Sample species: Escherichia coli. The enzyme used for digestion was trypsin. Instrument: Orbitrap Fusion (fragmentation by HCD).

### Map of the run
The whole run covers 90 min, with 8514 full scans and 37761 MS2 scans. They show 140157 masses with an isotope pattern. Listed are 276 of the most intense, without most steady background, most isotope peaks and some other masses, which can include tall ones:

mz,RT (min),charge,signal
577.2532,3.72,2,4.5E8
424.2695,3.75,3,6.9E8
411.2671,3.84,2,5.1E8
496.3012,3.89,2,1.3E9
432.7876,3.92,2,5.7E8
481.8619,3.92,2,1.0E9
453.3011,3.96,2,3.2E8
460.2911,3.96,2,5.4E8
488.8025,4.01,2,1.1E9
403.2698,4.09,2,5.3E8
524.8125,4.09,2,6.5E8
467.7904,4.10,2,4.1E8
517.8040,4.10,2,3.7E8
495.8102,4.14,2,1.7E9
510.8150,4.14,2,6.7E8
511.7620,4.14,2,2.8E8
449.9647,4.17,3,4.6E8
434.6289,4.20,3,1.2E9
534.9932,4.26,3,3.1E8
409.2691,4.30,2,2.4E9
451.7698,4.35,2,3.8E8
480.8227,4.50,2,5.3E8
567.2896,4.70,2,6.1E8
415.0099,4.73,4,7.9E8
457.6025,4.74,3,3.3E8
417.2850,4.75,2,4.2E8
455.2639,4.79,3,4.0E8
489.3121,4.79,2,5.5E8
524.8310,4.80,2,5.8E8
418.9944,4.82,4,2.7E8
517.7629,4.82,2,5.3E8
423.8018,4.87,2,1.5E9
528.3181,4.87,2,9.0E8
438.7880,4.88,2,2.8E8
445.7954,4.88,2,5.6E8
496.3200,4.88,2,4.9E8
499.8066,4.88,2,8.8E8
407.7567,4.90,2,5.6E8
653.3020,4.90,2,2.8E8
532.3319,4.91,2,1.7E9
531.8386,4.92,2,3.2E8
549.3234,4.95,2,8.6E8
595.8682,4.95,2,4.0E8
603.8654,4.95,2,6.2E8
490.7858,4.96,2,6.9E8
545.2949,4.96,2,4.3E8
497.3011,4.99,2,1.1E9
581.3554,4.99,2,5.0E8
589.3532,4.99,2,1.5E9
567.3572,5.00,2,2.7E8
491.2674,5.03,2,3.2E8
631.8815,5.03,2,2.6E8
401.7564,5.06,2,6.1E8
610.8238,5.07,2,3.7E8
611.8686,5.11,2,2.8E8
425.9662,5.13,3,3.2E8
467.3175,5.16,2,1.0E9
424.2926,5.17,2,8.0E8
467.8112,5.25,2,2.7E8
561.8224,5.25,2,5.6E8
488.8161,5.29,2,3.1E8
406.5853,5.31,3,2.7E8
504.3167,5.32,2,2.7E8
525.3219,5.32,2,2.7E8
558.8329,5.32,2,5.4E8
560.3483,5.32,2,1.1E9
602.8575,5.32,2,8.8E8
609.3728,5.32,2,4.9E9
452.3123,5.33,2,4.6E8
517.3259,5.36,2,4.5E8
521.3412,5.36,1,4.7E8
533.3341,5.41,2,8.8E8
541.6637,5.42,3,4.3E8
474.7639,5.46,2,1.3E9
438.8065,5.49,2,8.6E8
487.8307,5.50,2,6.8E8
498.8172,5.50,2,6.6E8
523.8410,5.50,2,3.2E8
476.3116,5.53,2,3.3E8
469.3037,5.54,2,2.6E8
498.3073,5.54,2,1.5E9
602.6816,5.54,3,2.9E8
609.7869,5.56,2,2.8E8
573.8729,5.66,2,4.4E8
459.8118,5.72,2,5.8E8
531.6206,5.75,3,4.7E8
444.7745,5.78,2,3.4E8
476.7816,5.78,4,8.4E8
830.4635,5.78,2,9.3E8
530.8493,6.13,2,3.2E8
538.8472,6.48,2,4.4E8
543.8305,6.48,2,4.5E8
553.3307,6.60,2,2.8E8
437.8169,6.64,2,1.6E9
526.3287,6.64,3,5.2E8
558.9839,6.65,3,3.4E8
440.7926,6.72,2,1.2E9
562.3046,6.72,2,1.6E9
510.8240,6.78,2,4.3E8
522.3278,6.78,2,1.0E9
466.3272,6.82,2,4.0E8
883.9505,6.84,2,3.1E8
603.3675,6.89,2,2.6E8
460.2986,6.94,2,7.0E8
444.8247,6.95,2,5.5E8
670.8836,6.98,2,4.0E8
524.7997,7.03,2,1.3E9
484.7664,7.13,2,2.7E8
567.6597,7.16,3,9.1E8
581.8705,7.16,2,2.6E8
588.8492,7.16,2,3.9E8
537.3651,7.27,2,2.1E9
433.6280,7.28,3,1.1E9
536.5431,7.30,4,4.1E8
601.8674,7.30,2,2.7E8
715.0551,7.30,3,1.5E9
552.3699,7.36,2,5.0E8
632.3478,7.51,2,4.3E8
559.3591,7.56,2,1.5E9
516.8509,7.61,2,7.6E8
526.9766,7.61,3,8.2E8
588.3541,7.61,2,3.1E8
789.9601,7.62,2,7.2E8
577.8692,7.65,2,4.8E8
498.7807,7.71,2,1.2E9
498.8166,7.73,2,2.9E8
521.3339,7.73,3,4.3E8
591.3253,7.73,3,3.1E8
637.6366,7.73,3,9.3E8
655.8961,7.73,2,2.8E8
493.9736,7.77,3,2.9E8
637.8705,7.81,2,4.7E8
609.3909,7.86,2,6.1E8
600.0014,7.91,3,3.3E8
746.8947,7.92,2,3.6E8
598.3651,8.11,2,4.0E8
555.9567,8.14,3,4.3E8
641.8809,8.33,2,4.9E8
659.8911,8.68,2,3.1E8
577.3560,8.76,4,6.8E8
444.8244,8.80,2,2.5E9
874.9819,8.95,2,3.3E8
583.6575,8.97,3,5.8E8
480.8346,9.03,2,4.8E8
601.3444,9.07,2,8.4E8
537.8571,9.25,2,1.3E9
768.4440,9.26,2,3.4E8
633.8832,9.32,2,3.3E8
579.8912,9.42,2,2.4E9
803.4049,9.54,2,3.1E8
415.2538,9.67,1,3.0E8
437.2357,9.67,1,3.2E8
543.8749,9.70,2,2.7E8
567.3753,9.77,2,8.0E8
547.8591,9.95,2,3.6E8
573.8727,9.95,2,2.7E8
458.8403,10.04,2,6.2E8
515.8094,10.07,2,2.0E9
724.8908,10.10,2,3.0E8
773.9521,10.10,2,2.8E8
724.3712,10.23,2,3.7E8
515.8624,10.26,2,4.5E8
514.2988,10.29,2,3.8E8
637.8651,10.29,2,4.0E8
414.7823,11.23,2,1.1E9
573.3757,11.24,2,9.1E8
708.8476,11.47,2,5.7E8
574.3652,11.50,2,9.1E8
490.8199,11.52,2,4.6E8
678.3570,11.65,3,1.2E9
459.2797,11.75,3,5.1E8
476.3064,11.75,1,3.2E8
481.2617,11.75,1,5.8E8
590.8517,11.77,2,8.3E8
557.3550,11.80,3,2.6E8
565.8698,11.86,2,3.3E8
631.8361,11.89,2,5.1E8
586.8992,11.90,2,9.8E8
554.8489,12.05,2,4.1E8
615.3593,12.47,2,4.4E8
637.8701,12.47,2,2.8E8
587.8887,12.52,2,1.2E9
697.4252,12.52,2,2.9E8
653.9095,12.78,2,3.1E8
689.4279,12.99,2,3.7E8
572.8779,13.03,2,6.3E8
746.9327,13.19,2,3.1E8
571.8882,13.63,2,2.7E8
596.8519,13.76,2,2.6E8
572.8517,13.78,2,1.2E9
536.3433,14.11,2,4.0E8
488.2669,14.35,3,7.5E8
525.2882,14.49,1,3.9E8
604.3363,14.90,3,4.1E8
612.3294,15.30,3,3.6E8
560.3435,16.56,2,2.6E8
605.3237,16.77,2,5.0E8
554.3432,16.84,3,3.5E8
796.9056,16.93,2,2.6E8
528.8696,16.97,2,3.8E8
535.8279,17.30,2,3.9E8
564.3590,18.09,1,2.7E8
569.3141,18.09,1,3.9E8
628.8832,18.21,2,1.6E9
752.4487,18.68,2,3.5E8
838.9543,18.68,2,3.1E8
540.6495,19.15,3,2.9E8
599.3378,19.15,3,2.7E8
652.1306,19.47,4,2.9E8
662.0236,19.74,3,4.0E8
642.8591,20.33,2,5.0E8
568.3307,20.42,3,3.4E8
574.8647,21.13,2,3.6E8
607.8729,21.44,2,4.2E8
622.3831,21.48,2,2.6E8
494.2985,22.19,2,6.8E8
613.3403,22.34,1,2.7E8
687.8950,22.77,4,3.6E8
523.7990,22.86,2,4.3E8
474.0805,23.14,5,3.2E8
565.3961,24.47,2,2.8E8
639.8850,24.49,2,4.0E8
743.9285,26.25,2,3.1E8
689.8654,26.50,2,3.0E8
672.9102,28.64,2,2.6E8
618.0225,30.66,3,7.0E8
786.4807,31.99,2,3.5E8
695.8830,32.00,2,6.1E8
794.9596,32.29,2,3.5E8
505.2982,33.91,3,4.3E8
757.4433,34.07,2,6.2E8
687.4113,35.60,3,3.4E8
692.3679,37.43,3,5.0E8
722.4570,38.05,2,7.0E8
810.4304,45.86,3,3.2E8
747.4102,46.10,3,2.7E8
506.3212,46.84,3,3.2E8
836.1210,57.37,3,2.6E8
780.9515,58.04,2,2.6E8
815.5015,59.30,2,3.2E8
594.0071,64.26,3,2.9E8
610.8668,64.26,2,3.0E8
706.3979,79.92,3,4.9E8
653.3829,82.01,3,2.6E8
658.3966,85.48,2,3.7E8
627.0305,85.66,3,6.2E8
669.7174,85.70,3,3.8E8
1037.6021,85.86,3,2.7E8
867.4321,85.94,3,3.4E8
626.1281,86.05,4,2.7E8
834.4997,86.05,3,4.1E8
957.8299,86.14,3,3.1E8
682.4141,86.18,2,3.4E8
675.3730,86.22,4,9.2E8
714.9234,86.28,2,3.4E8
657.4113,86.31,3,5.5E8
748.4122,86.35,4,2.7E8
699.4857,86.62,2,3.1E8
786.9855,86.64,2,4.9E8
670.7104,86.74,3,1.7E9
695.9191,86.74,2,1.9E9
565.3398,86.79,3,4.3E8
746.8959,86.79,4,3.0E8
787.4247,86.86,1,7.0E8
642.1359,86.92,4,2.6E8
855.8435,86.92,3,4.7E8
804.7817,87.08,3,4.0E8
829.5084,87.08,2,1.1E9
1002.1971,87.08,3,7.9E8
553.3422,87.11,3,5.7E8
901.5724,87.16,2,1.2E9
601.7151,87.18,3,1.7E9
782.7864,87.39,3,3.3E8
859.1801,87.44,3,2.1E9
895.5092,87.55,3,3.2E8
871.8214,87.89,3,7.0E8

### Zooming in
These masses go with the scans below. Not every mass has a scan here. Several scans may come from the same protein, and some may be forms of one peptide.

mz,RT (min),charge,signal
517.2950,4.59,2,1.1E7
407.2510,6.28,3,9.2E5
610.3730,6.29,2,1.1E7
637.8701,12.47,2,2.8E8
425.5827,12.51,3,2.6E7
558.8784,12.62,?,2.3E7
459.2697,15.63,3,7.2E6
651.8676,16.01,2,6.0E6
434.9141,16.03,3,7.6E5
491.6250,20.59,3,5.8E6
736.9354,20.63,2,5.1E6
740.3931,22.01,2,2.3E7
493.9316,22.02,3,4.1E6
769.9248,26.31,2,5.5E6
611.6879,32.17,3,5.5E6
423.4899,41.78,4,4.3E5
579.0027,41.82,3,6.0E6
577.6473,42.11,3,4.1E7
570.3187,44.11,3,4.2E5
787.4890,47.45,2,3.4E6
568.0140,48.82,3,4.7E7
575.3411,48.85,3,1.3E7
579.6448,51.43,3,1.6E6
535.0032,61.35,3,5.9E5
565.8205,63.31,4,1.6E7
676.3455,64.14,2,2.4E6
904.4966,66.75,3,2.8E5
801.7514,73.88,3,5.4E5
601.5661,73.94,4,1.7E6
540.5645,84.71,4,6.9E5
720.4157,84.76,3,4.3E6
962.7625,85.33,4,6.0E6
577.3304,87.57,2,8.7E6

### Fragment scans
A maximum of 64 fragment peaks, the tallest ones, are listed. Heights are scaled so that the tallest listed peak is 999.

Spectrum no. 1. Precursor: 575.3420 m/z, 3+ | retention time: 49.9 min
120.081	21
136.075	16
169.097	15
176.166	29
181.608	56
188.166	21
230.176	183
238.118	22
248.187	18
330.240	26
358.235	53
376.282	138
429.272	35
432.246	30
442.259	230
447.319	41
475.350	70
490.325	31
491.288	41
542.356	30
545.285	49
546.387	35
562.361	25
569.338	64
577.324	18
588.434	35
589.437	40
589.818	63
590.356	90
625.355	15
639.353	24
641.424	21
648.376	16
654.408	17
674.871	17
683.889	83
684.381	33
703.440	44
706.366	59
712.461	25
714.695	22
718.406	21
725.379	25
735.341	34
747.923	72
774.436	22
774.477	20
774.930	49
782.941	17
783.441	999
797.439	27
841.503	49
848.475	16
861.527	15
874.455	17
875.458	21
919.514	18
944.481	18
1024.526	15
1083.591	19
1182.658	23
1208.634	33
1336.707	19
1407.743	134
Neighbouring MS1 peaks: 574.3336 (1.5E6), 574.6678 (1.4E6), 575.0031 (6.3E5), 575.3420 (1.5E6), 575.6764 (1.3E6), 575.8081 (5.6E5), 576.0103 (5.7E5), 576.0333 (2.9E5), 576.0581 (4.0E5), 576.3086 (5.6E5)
Call: [TMT6plex]-QAIVAEVSEVAK[TMT6plex] with a sodium ion in place of a proton (+21.982 Da) (unlocalised) (confidence 90%)
Protein: Large ribosomal subunit protein uL10 (rplJ, P0A7J5)
Ions assigned: a1 = 330.240, b1 = 358.235, y1 = 376.282, b2 = 429.272, y2 = 447.319, b3 = 542.356, y3 = 546.387, precursor-18^3+ = 569.338, b4 = 641.424, y10^2+ = 648.376, y11^2+ = 683.889, b5 = 712.461, y6 = 861.527, y8 = 1083.591, y9 = 1182.658

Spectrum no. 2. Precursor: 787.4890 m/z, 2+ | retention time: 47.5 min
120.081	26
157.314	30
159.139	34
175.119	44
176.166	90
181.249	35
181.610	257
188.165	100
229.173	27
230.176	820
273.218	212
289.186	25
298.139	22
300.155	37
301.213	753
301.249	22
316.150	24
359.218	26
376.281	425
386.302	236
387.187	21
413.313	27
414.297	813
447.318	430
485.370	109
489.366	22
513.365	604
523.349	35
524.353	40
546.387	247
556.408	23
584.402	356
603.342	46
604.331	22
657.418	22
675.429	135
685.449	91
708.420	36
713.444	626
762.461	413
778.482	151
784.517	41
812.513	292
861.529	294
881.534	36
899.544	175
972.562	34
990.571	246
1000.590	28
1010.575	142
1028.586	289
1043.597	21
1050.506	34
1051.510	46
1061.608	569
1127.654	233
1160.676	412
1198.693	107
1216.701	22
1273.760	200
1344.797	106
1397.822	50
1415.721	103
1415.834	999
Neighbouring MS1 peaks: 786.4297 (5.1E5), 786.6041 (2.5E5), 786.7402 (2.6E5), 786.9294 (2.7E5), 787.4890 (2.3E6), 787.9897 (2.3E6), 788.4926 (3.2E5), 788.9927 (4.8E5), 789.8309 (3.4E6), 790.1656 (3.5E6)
Compared with scan 1, this peptide measures about 150.04 Da lighter. The peaks in common include that scan's y1, y2, y3 and y6.
Call: [TMT6plex]-AIVAEVSEVAK[TMT6plex] (confidence 99%)
Protein: Large ribosomal subunit protein uL10 (rplJ, P0A7J5)
Ions assigned: a1 = 273.218, int EVS-18 = 298.139, int VAE = 300.155, b1 = 301.213, int EVS = 316.150, y1 = 376.281, a2 = 386.302, int AEVS = 387.187, b2 = 414.297, y2 = 447.318, a3 = 485.370, b3 = 513.365, y3 = 546.387, a4 = 556.408, b4 = 584.402, y4-18 = 657.418, y4 = 675.429, a5 = 685.449, b5 = 713.444, y5 = 762.461, precursor-18^2+ = 778.482, a6 = 784.517, b6 = 812.513, y6 = 861.529, b7-18 = 881.534, b7 = 899.544, y7-18 = 972.562, y7 = 990.571, a8 = 1000.590, b8-18 = 1010.575, b8 = 1028.586, y8-18 = 1043.597, y8 = 1061.608, b9 = 1127.654, y9 = 1160.676, b10 = 1198.693, y10 = 1273.760

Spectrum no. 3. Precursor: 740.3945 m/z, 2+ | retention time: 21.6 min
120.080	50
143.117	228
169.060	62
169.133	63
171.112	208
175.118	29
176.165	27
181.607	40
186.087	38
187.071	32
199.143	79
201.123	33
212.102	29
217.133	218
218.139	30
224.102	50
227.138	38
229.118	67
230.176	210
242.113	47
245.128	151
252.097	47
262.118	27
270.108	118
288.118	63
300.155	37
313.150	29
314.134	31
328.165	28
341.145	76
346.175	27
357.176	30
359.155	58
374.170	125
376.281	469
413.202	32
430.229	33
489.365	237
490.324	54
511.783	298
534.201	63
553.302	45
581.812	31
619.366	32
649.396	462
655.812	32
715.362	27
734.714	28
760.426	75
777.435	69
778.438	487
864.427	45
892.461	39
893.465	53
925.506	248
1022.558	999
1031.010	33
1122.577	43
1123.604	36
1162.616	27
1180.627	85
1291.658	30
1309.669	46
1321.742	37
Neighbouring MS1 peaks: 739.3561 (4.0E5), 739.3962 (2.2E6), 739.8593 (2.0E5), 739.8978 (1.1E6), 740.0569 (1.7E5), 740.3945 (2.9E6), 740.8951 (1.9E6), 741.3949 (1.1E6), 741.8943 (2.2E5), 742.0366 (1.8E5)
Call: AVEGTPFEC[Carbamidomethyl]LK[TMT6plex] (confidence 99%)
Protein: Large ribosomal subunit protein uL10 (rplJ, P0A7J5)
Ions assigned: Imm-F = 120.080, a2 = 143.117, int EG-18 = 169.060, b2 = 171.112, int EG = 187.071, int VE-28 = 201.123, int PF-28 = 217.133, int PF-28 isotope = 218.139, int VE = 229.118, int PF = 245.128, int EGT-18 = 270.108, int EGT = 288.118, b3 = 300.155, int TPF-18 = 328.165, int TPF = 346.175, b4 = 357.176, int PFE = 374.170, y1 = 376.281, y2 = 489.365, y6^2+ = 511.783, int PFEC[Carbamidomethyl] = 534.201, y7-18^2+ = 553.302, y8-18^2+ = 581.812, y3 = 649.396, y4-18 = 760.426, y4 = 778.438, y5 = 925.506, y6 = 1022.558, y7 = 1123.604, y8-18 = 1162.616, y8 = 1180.627, y9-18 = 1291.658, y9 = 1309.669

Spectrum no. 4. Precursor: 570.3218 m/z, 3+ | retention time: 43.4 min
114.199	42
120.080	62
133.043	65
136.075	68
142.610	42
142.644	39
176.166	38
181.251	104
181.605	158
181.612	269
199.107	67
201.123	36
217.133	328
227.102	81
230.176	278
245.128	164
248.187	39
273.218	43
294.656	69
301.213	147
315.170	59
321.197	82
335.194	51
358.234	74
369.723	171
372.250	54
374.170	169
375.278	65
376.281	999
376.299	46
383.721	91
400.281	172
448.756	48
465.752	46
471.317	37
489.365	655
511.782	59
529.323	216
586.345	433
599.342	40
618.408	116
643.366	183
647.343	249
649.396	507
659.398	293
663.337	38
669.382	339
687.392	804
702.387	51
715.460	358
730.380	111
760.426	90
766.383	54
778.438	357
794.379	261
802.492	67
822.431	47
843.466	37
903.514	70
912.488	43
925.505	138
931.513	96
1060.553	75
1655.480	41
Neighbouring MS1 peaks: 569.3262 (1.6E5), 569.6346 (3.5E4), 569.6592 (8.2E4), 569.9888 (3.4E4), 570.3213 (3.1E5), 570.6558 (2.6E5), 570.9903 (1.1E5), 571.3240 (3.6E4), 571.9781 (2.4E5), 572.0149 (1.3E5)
Relative to scan 3, the neutral mass is about 229.17 Da heavier. Recurring here: that scan's y1, y2, y3, y4, y5 and y6^2+. Shifted by that mass: that scan's b2 to 400.281, b3 to 529.323, b4 to 586.345.
Call: [TMT6plex]-AVEGTPFEC[Carbamidomethyl]LK[TMT6plex] (confidence 99%)
Protein: Large ribosomal subunit protein uL10 (rplJ, P0A7J5)
Ions assigned: Imm-F = 120.080, Imm-C(cam) = 133.043, a1 = 273.218, b1 = 301.213, y1 = 376.281, b2 = 400.281, y2 = 489.365, y6^2+ = 511.782, b3 = 529.323, b4 = 586.345, y3 = 649.396, a5 = 659.398, b5-18 = 669.382, b5 = 687.392, y4-18 = 760.426, y4 = 778.438, y5 = 925.505, b7 = 931.513, b8 = 1060.553

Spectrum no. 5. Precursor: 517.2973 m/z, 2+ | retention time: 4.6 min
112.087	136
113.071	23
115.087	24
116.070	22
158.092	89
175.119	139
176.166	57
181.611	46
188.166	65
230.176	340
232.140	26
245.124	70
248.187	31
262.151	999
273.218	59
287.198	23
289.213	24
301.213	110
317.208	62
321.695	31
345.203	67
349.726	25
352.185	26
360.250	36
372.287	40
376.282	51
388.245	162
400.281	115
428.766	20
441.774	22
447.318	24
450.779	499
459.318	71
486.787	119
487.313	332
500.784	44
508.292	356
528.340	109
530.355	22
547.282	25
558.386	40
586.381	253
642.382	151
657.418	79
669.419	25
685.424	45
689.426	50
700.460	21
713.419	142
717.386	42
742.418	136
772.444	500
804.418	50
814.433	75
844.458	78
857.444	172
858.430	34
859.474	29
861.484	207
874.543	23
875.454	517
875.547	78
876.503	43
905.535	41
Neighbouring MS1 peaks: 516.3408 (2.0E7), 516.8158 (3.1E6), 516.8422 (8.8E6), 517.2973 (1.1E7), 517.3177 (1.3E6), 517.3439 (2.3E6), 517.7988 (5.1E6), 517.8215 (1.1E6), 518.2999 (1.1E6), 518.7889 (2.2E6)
Call: [TMT6plex]-SAVVADSR (confidence 99%)
Protein: Large ribosomal subunit protein uL10 (rplJ, P0A7J5)
Ions assigned: Imm-R-17 = 112.087, y1-17 = 158.092, y1 = 175.119, y2-17 = 245.124, y2 = 262.151, a1 = 289.213, b1 = 317.208, a2 = 360.250, b2 = 388.245, a3 = 459.318, b3 = 487.313, precursor-18^2+ = 508.292, y5 = 547.282, a4 = 558.386, b4 = 586.381, b5 = 657.418, y7 = 717.386, b6 = 772.444, b7 = 859.474

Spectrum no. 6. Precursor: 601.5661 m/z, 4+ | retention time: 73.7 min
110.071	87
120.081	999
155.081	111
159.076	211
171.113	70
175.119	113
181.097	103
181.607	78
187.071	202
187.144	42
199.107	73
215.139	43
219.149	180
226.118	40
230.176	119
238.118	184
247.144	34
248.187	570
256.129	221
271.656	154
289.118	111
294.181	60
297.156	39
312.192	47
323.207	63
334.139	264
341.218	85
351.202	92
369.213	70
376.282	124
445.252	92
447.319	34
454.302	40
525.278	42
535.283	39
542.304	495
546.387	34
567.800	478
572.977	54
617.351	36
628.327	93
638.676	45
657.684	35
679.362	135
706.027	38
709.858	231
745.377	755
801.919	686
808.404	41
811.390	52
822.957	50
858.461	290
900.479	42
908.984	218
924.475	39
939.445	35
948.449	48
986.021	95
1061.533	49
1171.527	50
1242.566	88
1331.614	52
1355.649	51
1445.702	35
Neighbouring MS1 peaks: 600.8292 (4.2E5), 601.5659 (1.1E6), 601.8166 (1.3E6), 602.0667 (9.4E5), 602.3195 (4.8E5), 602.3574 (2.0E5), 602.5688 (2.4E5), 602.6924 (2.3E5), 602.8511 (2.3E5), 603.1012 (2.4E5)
Call: [TMT6plex]-DAFVGPTLIAYSMEHPGAAAR (confidence 90%)
Protein: Large ribosomal subunit protein uL10 (rplJ, P0A7J5)
Ions assigned: Imm-H = 110.071, Imm-F = 120.081, y1 = 175.119, int PGA = 226.118, int GPT-18 = 238.118, int GPT = 256.129, y6^2+ = 271.656, int PTL-18 = 294.181, int PGAA = 297.156, int PTL = 312.192, int GPTL = 369.213, y5 = 445.252, y6-17 = 525.278, y6 = 542.304, y7 = 679.362, y8 = 808.404, y9 = 939.445, y11-18 = 1171.527, y12-18 = 1242.566, y13-18 = 1355.649

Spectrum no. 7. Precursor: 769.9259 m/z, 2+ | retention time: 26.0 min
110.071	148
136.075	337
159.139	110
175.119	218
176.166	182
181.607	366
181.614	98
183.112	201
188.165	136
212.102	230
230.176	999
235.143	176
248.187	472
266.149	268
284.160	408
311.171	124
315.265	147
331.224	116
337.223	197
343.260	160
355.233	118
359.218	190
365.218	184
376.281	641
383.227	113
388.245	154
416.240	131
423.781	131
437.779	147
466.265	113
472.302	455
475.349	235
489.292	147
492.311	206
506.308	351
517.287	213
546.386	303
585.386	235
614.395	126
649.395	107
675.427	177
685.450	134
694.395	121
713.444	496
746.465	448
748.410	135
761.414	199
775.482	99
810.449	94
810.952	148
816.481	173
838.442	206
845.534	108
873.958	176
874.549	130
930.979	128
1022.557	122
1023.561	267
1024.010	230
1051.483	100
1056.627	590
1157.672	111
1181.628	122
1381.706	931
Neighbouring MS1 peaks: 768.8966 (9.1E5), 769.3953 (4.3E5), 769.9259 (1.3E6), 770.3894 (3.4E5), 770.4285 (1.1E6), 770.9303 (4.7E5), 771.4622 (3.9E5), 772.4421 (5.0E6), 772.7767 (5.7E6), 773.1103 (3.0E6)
Relative to scan 3, this peptide measures about 59.06 Da heavier. Shared peaks include scan 3's y1, y3 and y6. Shifted by that mass: that scan's b3 to 359.218 (b1 here), b4 to 416.240 (b2 here).
Call: [TMT6plex]-EGTPFEC[Carbamidomethyl]LK[TMT6plex] (confidence 70%)
Protein: Large ribosomal subunit protein uL10 (rplJ, P0A7J5), if the peptide is right
Ions assigned: a1 = 331.224, b1 = 359.218, y1 = 376.281, a2 = 388.245, b2 = 416.240, a3 = 489.292, b3 = 517.287, y3 = 649.395, b5 = 761.414, y6 = 1022.557

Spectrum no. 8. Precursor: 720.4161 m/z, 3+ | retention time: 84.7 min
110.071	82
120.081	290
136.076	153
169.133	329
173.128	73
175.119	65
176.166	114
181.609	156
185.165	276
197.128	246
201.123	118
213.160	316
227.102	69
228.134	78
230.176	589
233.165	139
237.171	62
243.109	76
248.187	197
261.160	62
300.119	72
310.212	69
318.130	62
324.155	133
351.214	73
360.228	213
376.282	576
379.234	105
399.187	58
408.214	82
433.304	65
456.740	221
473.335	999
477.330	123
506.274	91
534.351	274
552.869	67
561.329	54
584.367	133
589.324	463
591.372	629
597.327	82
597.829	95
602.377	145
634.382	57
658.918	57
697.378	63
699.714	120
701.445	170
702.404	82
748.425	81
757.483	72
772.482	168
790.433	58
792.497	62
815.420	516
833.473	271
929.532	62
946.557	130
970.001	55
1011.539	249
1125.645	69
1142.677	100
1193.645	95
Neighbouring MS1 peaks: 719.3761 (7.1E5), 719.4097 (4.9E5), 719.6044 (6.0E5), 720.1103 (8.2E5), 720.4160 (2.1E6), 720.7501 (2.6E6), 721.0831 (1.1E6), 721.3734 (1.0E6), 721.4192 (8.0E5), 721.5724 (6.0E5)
Call: LVFITDTVQPVINQGGTK[TMT6plex] (confidence 99%)
Protein: Uncharacterized lipoprotein YbaY (ybaY, P77717)
Ions assigned: Imm-F = 120.081, a2 = 185.165, b2 = 213.160, int QGG = 243.109, int TDT-18 = 300.119, int PVI = 310.212, int TDT = 318.130, y5-18^2+ = 351.214, b3 = 360.228, y1 = 376.282, y2 = 477.330, y3 = 534.351, y4 = 591.372, y5-17 = 702.404, b7 = 790.433, y6 = 833.473, y7-17 = 929.532, y7 = 946.557, y9-17 = 1125.645, y9 = 1142.677

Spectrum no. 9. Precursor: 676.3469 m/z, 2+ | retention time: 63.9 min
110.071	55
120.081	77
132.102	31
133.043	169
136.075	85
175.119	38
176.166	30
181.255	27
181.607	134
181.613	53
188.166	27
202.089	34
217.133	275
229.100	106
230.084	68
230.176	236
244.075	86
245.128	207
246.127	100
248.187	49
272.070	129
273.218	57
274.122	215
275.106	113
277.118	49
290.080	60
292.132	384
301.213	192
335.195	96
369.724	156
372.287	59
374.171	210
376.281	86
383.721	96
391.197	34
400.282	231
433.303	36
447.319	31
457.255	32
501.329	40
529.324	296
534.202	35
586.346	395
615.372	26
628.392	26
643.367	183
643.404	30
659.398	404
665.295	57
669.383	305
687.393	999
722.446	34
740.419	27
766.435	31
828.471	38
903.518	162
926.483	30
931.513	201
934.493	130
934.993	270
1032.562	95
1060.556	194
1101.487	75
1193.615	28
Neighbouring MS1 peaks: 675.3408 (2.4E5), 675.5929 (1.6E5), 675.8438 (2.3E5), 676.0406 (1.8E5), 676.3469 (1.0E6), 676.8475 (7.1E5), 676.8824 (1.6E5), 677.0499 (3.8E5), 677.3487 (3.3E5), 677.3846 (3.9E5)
Compared with scan 4, the neutral mass is about 357.26 Da lighter. The peaks in common include that scan's b1, b2, b3, b4, b5, b7 and b8. Moved by the same mass: scan 4's y2 to 132.102 (y1 here), y3 to 292.132 (y2 here).
Call: [TMT6plex]-AVEGTPFEC[Carbamidomethyl]L (confidence 99%)
Protein: Large ribosomal subunit protein uL10 (rplJ, P0A7J5)
Ions assigned: Imm-F = 120.081, y1 = 132.102, Imm-C(cam) = 133.043, int PF-28 = 217.133, int PF = 245.128, int EC[Carbamidomethyl]-18 = 272.070, a1 = 273.218, y2-18 = 274.122, int FE = 277.118, int EC[Carbamidomethyl] = 290.080, y2 = 292.132, b1 = 301.213, a2 = 372.287, int PFE = 374.171, b2 = 400.282, a3 = 501.329, b3 = 529.324, int PFEC[Carbamidomethyl] = 534.202, b4 = 586.346, a5 = 659.398, y5 = 665.295, b5-18 = 669.383, b5 = 687.393, b6-18 = 766.435, a7 = 903.518, b7 = 931.513, a8 = 1032.562, b8 = 1060.556

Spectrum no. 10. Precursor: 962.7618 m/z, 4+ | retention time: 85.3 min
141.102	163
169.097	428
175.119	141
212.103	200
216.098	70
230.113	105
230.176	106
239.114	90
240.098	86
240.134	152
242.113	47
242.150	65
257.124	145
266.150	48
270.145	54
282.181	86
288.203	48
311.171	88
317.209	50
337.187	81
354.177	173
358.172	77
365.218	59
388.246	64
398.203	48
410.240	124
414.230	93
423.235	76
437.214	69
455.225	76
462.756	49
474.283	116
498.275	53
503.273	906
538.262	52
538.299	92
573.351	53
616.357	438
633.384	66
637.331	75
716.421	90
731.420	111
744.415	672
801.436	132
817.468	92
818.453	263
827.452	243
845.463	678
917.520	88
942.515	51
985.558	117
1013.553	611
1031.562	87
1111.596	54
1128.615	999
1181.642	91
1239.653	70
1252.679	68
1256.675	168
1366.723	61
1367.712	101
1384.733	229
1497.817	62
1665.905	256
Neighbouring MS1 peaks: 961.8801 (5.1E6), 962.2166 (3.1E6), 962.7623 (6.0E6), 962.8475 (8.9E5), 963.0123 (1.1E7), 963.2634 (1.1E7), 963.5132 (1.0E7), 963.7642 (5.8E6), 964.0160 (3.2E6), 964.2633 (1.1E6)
Call: [TMT6plex]-SADIQTPAPAANTSISATQQPAIQQPNVSGTVWIR (confidence 99%)
Protein: Uncharacterized lipoprotein YbaY (ybaY, P77717)
Ions assigned: int PA-28 = 141.102, int PA = 169.097, y1 = 175.119, int PN = 212.103, int NT = 216.098, int QT = 230.113, int APA = 240.134, int IQ = 242.150, int QQ = 257.124, int PAP = 266.150, int TPA = 270.145, int PAI = 282.181, y2 = 288.203, int PNV = 311.171, int PAPA = 337.187, int QQP = 354.177, int TQQ = 358.172, int QTPA = 398.203, int QPAI = 410.240, int TQQP = 455.225, y3 = 474.283, int PAIQQ = 538.299, y4 = 573.351, b4 = 616.357, y6 = 731.420, b5 = 744.415, y7 = 818.453, b6-18 = 827.452, b6 = 845.463, y8 = 917.520, b7 = 942.515, a8 = 985.558, b8 = 1013.553, y9 = 1031.562, y10-17 = 1111.596, y10 = 1128.615, b10 = 1181.642, y11-17 = 1239.653, b11 = 1252.679, y11 = 1256.675, b12 = 1366.723, y12-17 = 1367.712, y12 = 1384.733, y13 = 1497.817, y15 = 1665.905

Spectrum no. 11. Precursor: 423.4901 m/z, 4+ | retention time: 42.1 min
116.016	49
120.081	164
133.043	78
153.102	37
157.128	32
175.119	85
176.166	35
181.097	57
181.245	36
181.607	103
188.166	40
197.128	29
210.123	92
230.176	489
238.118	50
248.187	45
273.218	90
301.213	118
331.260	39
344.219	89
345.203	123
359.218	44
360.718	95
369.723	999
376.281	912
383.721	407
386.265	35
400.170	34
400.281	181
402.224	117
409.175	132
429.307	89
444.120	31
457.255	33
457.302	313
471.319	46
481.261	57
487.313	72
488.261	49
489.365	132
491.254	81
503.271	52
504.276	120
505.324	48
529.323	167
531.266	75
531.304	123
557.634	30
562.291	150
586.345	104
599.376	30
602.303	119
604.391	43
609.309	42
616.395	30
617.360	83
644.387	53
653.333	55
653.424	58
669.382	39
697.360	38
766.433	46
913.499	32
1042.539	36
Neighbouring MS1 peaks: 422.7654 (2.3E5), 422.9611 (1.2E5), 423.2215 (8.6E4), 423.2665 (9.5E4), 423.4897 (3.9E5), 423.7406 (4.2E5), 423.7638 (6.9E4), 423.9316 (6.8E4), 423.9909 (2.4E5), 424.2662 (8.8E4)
Against scan 4, this peptide measures about 18.01 Da lighter. Shared peaks include that scan's b1, b2, b3, b4, y1 and y2. Moved by the same mass: scan 4's b5 to 669.382, b7 to 913.499, b8 to 1042.539.
Call: [TMT6plex]-AVEGT[Dehydrated]PFEC[Carbamidomethyl]LK[TMT6plex] (confidence 85%)
Protein: Large ribosomal subunit protein uL10 (rplJ, P0A7J5)
Ions assigned: Imm-F = 120.081, Imm-C(cam) = 133.043, a1 = 273.218, b1 = 301.213, y1 = 376.281, b2 = 400.281, y2 = 489.365, y6-17^2+ = 503.271, b3 = 529.323, b4 = 586.345, b5 = 669.382, b6 = 766.433, b7 = 913.499, b8 = 1042.539

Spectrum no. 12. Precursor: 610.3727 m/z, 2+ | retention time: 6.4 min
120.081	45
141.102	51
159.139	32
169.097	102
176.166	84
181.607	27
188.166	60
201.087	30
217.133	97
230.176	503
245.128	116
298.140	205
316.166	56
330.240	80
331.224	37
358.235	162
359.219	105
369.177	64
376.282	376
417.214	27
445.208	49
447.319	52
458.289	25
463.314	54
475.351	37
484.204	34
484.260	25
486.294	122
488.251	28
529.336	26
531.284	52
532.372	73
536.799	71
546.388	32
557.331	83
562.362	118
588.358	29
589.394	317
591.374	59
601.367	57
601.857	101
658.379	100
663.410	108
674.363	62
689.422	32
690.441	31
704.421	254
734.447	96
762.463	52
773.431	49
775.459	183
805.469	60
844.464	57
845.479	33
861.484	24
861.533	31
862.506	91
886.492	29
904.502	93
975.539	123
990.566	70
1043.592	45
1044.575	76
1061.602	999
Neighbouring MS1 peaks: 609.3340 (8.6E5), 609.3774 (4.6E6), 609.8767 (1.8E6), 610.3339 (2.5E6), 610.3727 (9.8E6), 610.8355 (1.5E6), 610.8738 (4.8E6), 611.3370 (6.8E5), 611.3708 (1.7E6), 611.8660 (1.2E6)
Against scan 2, this peptide measures about 354.23 Da lighter. The peaks in common include that scan's y1, y2, y3, y5 and y6. Shifted by that mass: that scan's b5 to 359.219 (b1 here), b6 to 458.289 (b2 here), b8 to 674.363 (b4 here), b9 to 773.431 (b5 here), b10 to 844.464 (b6 here).
Call: [TMT6plex]-EVSEVAK[TMT6plex] (confidence 95%)
Protein: Large ribosomal subunit protein uL10 (rplJ, P0A7J5)
Ions assigned: a1 = 331.224, b1 = 359.219, y1 = 376.282, y2 = 447.319, b2 = 458.289, y3 = 546.388, precursor-18^2+ = 601.367, precursor-17^2+ = 601.857, b4 = 674.363, y5 = 762.463, b5 = 773.431, b6 = 844.464, y6 = 861.533

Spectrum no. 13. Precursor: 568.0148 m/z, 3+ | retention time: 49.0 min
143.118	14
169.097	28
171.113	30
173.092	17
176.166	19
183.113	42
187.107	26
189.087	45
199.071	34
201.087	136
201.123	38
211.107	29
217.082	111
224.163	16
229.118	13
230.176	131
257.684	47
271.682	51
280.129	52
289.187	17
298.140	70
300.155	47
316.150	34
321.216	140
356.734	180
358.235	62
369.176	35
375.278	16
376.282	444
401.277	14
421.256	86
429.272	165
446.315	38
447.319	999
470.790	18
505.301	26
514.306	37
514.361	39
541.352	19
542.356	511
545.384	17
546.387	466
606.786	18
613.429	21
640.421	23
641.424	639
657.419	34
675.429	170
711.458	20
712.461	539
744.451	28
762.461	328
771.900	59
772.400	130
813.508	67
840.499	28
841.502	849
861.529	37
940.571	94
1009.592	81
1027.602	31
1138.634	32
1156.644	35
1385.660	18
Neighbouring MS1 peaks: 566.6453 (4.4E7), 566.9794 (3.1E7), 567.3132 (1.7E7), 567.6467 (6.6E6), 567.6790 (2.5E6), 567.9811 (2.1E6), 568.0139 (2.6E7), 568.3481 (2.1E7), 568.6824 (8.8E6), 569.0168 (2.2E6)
Relative to scan 1, this peptide measures about 21.98 Da lighter. Recurring here: that scan's b2, b3, b4, b5, y1, y2, y3 and y6.
Call: [TMT6plex]-QAIVAEVSEVAK[TMT6plex] (confidence 99%)
Protein: Large ribosomal subunit protein uL10 (rplJ, P0A7J5)
Ions assigned: int VA-28 = 143.118, int VS-18 = 169.097, int VA = 171.113, int AE-28 = 173.092, int VS = 187.107, int SE-28 = 189.087, int SE-18 = 199.071, int AE = 201.087, int EV-28 = 201.123, int EV-18 = 211.107, int SE = 217.082, y2^2+ = 224.163, int EV = 229.118, int EVS-18 = 298.140, int VAE = 300.155, int EVS = 316.150, b1 = 358.235, y1 = 376.282, a2 = 401.277, b2 = 429.272, y2 = 447.319, a3 = 514.361, b3 = 542.356, y3 = 546.387, a4 = 613.429, b4 = 641.424, y4-18 = 657.419, y4 = 675.429, b5 = 712.461, y5-18 = 744.451, y5 = 762.461, a6 = 813.508, b6 = 841.502, y6 = 861.529, b7 = 940.571, b8-18 = 1009.592, b8 = 1027.602, b9-18 = 1138.634, b9 = 1156.644

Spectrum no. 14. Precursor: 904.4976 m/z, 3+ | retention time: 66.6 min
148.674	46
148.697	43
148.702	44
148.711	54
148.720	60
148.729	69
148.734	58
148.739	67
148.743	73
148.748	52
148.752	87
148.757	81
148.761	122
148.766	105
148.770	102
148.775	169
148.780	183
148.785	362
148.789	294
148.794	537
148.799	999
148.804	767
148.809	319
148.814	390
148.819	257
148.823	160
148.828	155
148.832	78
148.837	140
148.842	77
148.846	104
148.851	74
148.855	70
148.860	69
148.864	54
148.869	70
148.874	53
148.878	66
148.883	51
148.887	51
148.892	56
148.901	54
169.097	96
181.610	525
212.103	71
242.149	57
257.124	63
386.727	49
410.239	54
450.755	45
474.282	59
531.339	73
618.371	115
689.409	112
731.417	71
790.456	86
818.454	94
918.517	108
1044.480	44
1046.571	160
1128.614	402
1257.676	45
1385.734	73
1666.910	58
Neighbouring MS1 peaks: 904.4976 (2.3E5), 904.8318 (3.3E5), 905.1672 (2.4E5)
Compared with scan 10, the neutral mass is about 1136.55 Da lighter. Shared peaks include that scan's y3, y6, y7 and y10.
Call: [TMT6plex]-TSISATQQPAIQQPNVSGTVWIR (confidence 90%)
Protein: Uncharacterized lipoprotein YbaY (ybaY, P77717)
Ions assigned: y8-17^2+ = 450.755, y3 = 474.282, b3 = 531.339, b4 = 618.371, b5 = 689.409, y6 = 731.417, b6 = 790.456, y7 = 818.454, b7 = 918.517, b8 = 1046.571, y10 = 1128.614

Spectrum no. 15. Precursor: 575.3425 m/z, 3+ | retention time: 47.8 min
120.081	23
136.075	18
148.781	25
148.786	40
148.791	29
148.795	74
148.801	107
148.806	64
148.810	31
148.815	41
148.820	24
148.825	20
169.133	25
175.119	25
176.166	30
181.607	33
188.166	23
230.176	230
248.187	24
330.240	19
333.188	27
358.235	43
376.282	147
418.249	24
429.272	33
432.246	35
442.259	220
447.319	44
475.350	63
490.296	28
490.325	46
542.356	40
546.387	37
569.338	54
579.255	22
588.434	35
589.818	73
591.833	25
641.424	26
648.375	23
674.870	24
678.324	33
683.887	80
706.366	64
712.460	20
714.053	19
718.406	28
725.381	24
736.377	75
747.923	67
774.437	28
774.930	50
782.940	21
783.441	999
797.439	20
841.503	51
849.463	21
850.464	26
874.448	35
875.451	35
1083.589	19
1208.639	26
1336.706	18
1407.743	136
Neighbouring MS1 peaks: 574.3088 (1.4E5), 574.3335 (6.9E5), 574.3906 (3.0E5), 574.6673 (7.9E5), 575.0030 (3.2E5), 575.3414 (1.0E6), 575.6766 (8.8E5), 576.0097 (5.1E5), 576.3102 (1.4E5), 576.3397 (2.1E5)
Call: unidentified

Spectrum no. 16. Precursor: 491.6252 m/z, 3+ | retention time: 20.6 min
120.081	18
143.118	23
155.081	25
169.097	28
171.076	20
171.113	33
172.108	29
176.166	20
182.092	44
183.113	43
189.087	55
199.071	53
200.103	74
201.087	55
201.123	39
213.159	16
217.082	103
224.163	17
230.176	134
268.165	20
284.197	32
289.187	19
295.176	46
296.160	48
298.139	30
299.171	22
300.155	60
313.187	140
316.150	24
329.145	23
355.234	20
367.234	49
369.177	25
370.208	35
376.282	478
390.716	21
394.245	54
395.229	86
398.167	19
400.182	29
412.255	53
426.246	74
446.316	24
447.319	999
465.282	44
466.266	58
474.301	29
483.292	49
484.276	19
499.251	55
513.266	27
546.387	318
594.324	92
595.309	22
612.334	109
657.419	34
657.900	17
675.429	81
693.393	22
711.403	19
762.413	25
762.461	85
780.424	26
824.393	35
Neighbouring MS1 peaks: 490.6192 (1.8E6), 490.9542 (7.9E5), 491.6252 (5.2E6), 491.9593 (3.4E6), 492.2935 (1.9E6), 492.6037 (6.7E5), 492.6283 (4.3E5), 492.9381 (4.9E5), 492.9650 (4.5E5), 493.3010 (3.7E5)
Relative to scan 13, the neutral mass is about 229.17 Da lighter. Shared peaks include that scan's y1, y2, y2^2+, y3, y4 and y5. Shifted by that mass: that scan's b2 to 200.103, b3 to 313.187, b4 to 412.255, b5 to 483.292, b6 to 612.334.
Call: QAIVAEVSEVAK[TMT6plex] (confidence 99%)
Protein: Large ribosomal subunit protein uL10 (rplJ, P0A7J5)
Ions assigned: int VA-28 = 143.118, int VA = 171.113, a2 = 172.108, b2-18 = 182.092, int SE-28 = 189.087, int SE-18 = 199.071, b2 = 200.103, int AE = 201.087, int IV = 213.159, int SE = 217.082, y2^2+ = 224.163, int AIV = 284.197, b3-18 = 295.176, b3-17 = 296.160, int EVS-18 = 298.139, int VAE = 300.155, b3 = 313.187, int EVS = 316.150, int AIVA = 355.234, y1 = 376.282, b4-18 = 394.245, b4-17 = 395.229, b4 = 412.255, y2 = 447.319, b5-18 = 465.282, b5-17 = 466.266, b5 = 483.292, y3 = 546.387, b6-18 = 594.324, b6-17 = 595.309, b6 = 612.334, y4-18 = 657.419, y4 = 675.429, b7-18 = 693.393, b7 = 711.403, y5 = 762.461, b8-18 = 780.424

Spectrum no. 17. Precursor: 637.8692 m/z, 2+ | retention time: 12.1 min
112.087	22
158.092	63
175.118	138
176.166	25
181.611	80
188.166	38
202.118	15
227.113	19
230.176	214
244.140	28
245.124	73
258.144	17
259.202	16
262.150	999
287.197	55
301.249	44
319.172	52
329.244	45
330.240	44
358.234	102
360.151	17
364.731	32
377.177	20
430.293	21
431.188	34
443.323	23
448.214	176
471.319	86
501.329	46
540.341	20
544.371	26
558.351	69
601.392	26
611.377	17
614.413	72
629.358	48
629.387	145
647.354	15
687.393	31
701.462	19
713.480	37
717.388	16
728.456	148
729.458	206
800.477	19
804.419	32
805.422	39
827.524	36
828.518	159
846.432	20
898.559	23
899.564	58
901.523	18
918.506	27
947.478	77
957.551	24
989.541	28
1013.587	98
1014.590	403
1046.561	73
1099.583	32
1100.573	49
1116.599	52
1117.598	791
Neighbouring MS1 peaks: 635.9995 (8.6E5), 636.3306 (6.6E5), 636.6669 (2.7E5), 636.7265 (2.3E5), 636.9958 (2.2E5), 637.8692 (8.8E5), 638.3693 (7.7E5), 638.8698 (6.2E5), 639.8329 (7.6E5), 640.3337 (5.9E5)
Relative to scan 5, the neutral mass is about 241.14 Da heavier. Shared peaks include that scan's y1, y2 and y7. Shifted by that mass: that scan's b1 to 558.351 (b4 here), b2 to 629.387 (b5 here), b3 to 728.456 (b6 here), b4 to 827.524 (b7 here), b5 to 898.559 (b8 here).
Call: [TMT6plex]-GALSAVVADSR (confidence 99%)
Protein: Large ribosomal subunit protein uL10 (rplJ, P0A7J5)
Ions assigned: Imm-R-17 = 112.087, y1-17 = 158.092, y1 = 175.118, y2-18 = 244.140, y2-17 = 245.124, int SAV = 258.144, y2 = 262.150, a2 = 330.240, b2 = 358.234, y3-17 = 360.151, y3 = 377.177, y4-17 = 431.188, a3 = 443.323, y4 = 448.214, b3 = 471.319, b4-18 = 540.341, b4 = 558.351, a5 = 601.392, b5-18 = 611.377, precursor-17^2+ = 629.358, b5 = 629.387, y7 = 717.388, b6 = 728.456, y8 = 804.419, b7 = 827.524, b8 = 898.559, b9 = 1013.587

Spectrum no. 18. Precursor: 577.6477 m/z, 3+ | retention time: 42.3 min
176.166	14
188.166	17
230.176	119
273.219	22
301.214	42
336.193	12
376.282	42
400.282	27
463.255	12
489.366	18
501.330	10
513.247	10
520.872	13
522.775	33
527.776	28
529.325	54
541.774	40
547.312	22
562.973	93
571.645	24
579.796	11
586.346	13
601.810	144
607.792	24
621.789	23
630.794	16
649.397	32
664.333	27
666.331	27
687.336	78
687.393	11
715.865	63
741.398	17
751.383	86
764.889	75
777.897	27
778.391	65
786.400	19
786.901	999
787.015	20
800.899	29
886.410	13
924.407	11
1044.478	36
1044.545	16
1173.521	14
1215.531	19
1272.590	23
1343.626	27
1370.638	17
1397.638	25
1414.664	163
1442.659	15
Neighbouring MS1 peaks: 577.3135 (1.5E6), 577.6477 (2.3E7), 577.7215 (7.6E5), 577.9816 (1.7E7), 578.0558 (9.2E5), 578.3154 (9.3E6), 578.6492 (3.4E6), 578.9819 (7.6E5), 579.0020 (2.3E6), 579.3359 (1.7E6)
Against scan 4, the neutral mass is about 21.98 Da heavier. Shared peaks include scan 4's b1, b2, b3, b4, b5, y1, y2 and y3. Shifted by that mass, divided by the ion's charge: scan 4's y6^2+ to 522.775.
Call: [TMT6plex]-AVEGTPFEC[Carbamidomethyl]LK[TMT6plex] + a sodium ion in place of a proton (+21.982 Da) (site open) (confidence 90%)
Protein: Large ribosomal subunit protein uL10 (rplJ, P0A7J5)
Ions assigned: a1 = 273.219, b1 = 301.214, y1 = 376.282, b2 = 400.282, y2 = 489.366, a3 = 501.330, y6^2+ = 522.775, b3 = 529.325, precursor-18^3+ = 571.645, b4 = 586.346, y8^2+ = 601.810, y3 = 649.397, y9^2+ = 666.331, b5 = 687.393, y10^2+ = 715.865, y6 = 1044.545

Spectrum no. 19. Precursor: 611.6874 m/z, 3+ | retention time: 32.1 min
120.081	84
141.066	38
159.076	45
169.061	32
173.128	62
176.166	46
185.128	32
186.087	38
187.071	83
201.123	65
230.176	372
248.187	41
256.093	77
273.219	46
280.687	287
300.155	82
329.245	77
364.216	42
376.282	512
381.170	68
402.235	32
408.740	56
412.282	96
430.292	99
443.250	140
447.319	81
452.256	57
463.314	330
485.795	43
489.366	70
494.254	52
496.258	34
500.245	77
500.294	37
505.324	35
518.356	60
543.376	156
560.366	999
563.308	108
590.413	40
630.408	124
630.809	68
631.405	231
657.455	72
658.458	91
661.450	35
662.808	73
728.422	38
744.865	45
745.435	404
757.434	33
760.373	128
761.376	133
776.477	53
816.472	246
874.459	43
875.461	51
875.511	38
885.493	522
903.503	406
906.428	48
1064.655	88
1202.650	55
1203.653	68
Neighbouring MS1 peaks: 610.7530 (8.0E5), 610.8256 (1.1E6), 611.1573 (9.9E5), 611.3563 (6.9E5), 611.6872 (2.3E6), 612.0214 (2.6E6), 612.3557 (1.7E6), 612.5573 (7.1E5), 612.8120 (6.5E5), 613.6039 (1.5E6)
Call: [TMT6plex]-VTLSDASLADAPSK[TMT6plex] (confidence 99%)
Protein: Uncharacterized lipoprotein YbaY (ybaY, P77717)
Ions assigned: int AS-18 = 141.066, int AS = 159.076, y3^2+ = 280.687, b1 = 329.245, y1 = 376.282, b2-18 = 412.282, b2 = 430.292, y2 = 463.314, y8-18^2+ = 500.294, b3 = 543.376, y3 = 560.366, b4 = 630.408, y4 = 631.405, y5-18 = 728.422, b5 = 745.435, b6 = 816.472, a7 = 875.511, b7-18 = 885.493, b7 = 903.503, b10 = 1202.650, y10 = 1203.653

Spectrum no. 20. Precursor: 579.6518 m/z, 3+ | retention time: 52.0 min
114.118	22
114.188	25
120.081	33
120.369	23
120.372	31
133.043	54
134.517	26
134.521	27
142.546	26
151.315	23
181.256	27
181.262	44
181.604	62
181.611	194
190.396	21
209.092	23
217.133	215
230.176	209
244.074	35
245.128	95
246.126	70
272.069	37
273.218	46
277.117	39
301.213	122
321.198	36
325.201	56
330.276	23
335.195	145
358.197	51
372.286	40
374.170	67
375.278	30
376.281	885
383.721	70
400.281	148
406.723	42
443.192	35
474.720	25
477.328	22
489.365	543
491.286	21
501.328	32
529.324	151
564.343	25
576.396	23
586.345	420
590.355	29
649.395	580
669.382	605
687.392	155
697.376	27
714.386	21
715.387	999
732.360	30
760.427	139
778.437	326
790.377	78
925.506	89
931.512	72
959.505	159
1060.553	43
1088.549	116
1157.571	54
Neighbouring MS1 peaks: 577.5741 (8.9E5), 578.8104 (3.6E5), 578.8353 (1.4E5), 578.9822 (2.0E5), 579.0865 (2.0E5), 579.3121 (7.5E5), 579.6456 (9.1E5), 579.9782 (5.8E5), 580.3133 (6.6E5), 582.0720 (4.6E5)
Against scan 4, this peptide measures about 27.99 Da heavier. The peaks in common include that scan's b2, b3, b4, y1, y2, y3, y4 and y5. Shifted by that mass: scan 4's b5 to 715.387, b7 to 959.505, b8 to 1088.549.
Call: [TMT6plex]-AVEGT[Formyl]PFEC[Carbamidomethyl]LK[TMT6plex] (confidence 90%)
Protein: Large ribosomal subunit protein uL10 (rplJ, P0A7J5)
Ions assigned: Imm-F = 120.081, Imm-C(cam) = 133.043, a1 = 273.218, b1 = 301.213, y3^2+ = 325.201, a2 = 372.286, y1 = 376.281, b2 = 400.281, y2 = 489.365, a3 = 501.328, b3 = 529.324, b4 = 586.345, y3 = 649.395, a5 = 687.392, b5-18 = 697.376, b5 = 715.387, y4-18 = 760.427, y4 = 778.437, y5 = 925.506, a7 = 931.512, b7 = 959.505, a8 = 1060.553, b8 = 1088.549

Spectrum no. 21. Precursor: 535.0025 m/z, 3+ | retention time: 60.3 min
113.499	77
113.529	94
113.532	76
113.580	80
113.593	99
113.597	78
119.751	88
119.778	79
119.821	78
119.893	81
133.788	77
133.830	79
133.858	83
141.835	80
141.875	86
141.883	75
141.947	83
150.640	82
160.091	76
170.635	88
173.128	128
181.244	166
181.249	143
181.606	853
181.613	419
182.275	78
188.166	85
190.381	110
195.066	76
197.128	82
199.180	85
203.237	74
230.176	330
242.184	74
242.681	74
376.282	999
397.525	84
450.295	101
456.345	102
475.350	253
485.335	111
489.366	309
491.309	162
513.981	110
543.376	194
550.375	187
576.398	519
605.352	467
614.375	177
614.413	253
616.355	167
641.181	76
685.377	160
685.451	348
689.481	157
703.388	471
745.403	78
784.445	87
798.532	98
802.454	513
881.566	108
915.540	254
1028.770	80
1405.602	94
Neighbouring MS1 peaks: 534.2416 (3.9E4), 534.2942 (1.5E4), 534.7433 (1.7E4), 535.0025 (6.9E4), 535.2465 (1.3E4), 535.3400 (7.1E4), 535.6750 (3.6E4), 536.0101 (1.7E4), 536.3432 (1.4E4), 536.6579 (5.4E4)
Call: [TMT6plex]-LLSAAITVNDK[TMT6plex] (confidence 99%)
Protein: Uncharacterized lipoprotein YbaY (ybaY, P77717)
Ions assigned: y1 = 376.282, b2 = 456.345, y2 = 491.309, b3 = 543.376, y3 = 605.352, b4 = 614.413, b5 = 685.451, b6 = 798.532, b7-18 = 881.566

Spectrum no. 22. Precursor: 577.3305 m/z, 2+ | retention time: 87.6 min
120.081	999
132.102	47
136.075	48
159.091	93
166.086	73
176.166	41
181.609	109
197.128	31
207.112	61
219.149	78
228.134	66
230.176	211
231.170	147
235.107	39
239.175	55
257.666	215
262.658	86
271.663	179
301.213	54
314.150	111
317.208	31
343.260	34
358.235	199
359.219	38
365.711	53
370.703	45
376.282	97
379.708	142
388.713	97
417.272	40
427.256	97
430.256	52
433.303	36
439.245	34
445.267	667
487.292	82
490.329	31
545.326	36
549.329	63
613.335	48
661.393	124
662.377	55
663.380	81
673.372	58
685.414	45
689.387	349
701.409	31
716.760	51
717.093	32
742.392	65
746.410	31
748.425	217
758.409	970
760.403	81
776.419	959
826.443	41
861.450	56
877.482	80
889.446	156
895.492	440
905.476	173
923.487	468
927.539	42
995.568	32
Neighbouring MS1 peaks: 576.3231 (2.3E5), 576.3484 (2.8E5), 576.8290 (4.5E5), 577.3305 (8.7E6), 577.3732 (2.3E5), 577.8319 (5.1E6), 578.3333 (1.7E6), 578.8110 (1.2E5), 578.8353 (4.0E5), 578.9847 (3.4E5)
Call: [TMT6plex]-QSPFSFVL (confidence 99%)
Protein: Uncharacterized lipoprotein YbaY (ybaY, P77717)
Ions assigned: Imm-F = 120.081, y1 = 132.102, int FS-28 = 207.112, y2 = 231.170, int FS = 235.107, b1 = 358.235, a2 = 417.272, b2-18 = 427.256, b2 = 445.267, a4 = 661.393, b4 = 689.387, a5 = 748.425, b5-18 = 758.409, b5 = 776.419, a6 = 895.492, b6-18 = 905.476, b6 = 923.487

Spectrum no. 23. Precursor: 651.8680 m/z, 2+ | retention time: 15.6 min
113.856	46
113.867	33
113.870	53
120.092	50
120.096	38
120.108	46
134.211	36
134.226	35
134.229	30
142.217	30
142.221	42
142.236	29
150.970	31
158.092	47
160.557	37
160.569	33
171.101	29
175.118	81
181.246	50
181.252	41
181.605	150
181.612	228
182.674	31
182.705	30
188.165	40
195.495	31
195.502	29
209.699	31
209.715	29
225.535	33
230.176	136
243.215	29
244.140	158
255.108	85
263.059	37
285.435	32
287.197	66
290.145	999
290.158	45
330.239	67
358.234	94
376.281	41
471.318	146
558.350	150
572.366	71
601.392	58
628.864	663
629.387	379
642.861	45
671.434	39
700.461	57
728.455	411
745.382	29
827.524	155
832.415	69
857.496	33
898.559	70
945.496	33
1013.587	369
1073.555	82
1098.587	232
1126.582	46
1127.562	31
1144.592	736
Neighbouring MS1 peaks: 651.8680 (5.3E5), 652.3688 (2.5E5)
Against scan 17, this peptide measures about 28.00 Da heavier. The peaks in common include scan 17's b3, b4, b5, b6, b7, b8, b9 and y1. Shifted by that mass: that scan's y2 to 290.145, y7 to 745.382, y8 to 832.415.
Call: [TMT6plex]-GALSAVVADS[Formyl]R (confidence 90%)
Protein: Large ribosomal subunit protein uL10 (rplJ, P0A7J5)
Ions assigned: y1-17 = 158.092, y1 = 175.118, b1 = 287.197, y2 = 290.145, a2 = 330.239, b2 = 358.234, b3 = 471.318, b4 = 558.350, a5 = 601.392, b5 = 629.387, precursor-18^2+ = 642.861, a6 = 700.461, b6 = 728.455, y7 = 745.382, b7 = 827.524, y8 = 832.415, b8 = 898.559, y9 = 945.496, b9 = 1013.587

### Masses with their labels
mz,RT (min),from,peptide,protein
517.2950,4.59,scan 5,[TMT6plex]-SAVVADSR,rplJ
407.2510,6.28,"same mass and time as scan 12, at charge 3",[TMT6plex]-EVSEVAK[TMT6plex],rplJ
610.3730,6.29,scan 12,[TMT6plex]-EVSEVAK[TMT6plex],rplJ
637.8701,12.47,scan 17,[TMT6plex]-GALSAVVADSR,rplJ
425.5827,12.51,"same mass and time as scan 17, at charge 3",[TMT6plex]-GALSAVVADSR,rplJ
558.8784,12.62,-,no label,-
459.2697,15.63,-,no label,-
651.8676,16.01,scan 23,[TMT6plex]-GALSAVVADS[Formyl]R,rplJ
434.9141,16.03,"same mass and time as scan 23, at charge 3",[TMT6plex]-GALSAVVADS[Formyl]R,rplJ
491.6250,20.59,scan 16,QAIVAEVSEVAK[TMT6plex],rplJ
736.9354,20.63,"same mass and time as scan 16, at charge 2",QAIVAEVSEVAK[TMT6plex],rplJ
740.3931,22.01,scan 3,AVEGTPFEC[Carbamidomethyl]LK[TMT6plex],rplJ
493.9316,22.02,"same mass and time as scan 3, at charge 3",AVEGTPFEC[Carbamidomethyl]LK[TMT6plex],rplJ
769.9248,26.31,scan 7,[TMT6plex]-EGTPFEC[Carbamidomethyl]LK[TMT6plex] (uncertain),"rplJ, if the peptide is right"
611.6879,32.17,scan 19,[TMT6plex]-VTLSDASLADAPSK[TMT6plex],ybaY
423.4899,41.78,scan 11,[TMT6plex]-AVEGT[Dehydrated]PFEC[Carbamidomethyl]LK[TMT6plex],rplJ
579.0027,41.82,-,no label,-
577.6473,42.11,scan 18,"[TMT6plex]-AVEGTPFEC[Carbamidomethyl]LK[TMT6plex] and a sodium ion in place of a proton (+21.982 Da), position not fixed by the fragments",rplJ
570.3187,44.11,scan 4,[TMT6plex]-AVEGTPFEC[Carbamidomethyl]LK[TMT6plex],rplJ
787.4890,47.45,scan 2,[TMT6plex]-AIVAEVSEVAK[TMT6plex],rplJ
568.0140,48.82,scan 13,[TMT6plex]-QAIVAEVSEVAK[TMT6plex],rplJ
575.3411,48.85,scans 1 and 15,[TMT6plex]-QAIVAEVSEVAK[TMT6plex] with a sodium ion in place of a proton (+21.982 Da); the site is not settled,rplJ
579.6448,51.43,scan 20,[TMT6plex]-AVEGT[Formyl]PFEC[Carbamidomethyl]LK[TMT6plex],rplJ
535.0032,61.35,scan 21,[TMT6plex]-LLSAAITVNDK[TMT6plex],ybaY
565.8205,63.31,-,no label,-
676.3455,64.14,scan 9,[TMT6plex]-AVEGTPFEC[Carbamidomethyl]L,rplJ
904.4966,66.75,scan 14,[TMT6plex]-TSISATQQPAIQQPNVSGTVWIR,ybaY
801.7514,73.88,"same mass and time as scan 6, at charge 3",[TMT6plex]-DAFVGPTLIAYSMEHPGAAAR,rplJ
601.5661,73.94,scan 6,[TMT6plex]-DAFVGPTLIAYSMEHPGAAAR,rplJ
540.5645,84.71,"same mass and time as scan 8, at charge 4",LVFITDTVQPVINQGGTK[TMT6plex],ybaY
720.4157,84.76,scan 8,LVFITDTVQPVINQGGTK[TMT6plex],ybaY
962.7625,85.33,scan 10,[TMT6plex]-SADIQTPAPAANTSISATQQPAIQQPNVSGTVWIR,ybaY
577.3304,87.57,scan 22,[TMT6plex]-QSPFSFVL,ybaY

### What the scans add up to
- Scans 1, 2, 3, 4, 5, 6, 9, 11, 12, 13, 16, 17, 18, 20 and 23: 8 peptides of Large ribosomal subunit protein uL10 (rplJ, P0A7J5). These scans cover residues 9-31 and 63-94 of its 165 residues. Scan 7 may belong here too.
- Scans 8, 10, 14, 19, 21 and 22: 6 peptides of Uncharacterized lipoprotein YbaY (ybaY, P77717). These scans cover residues 23-57, 70-83, 96-103 and 117-145 of its 190 residues.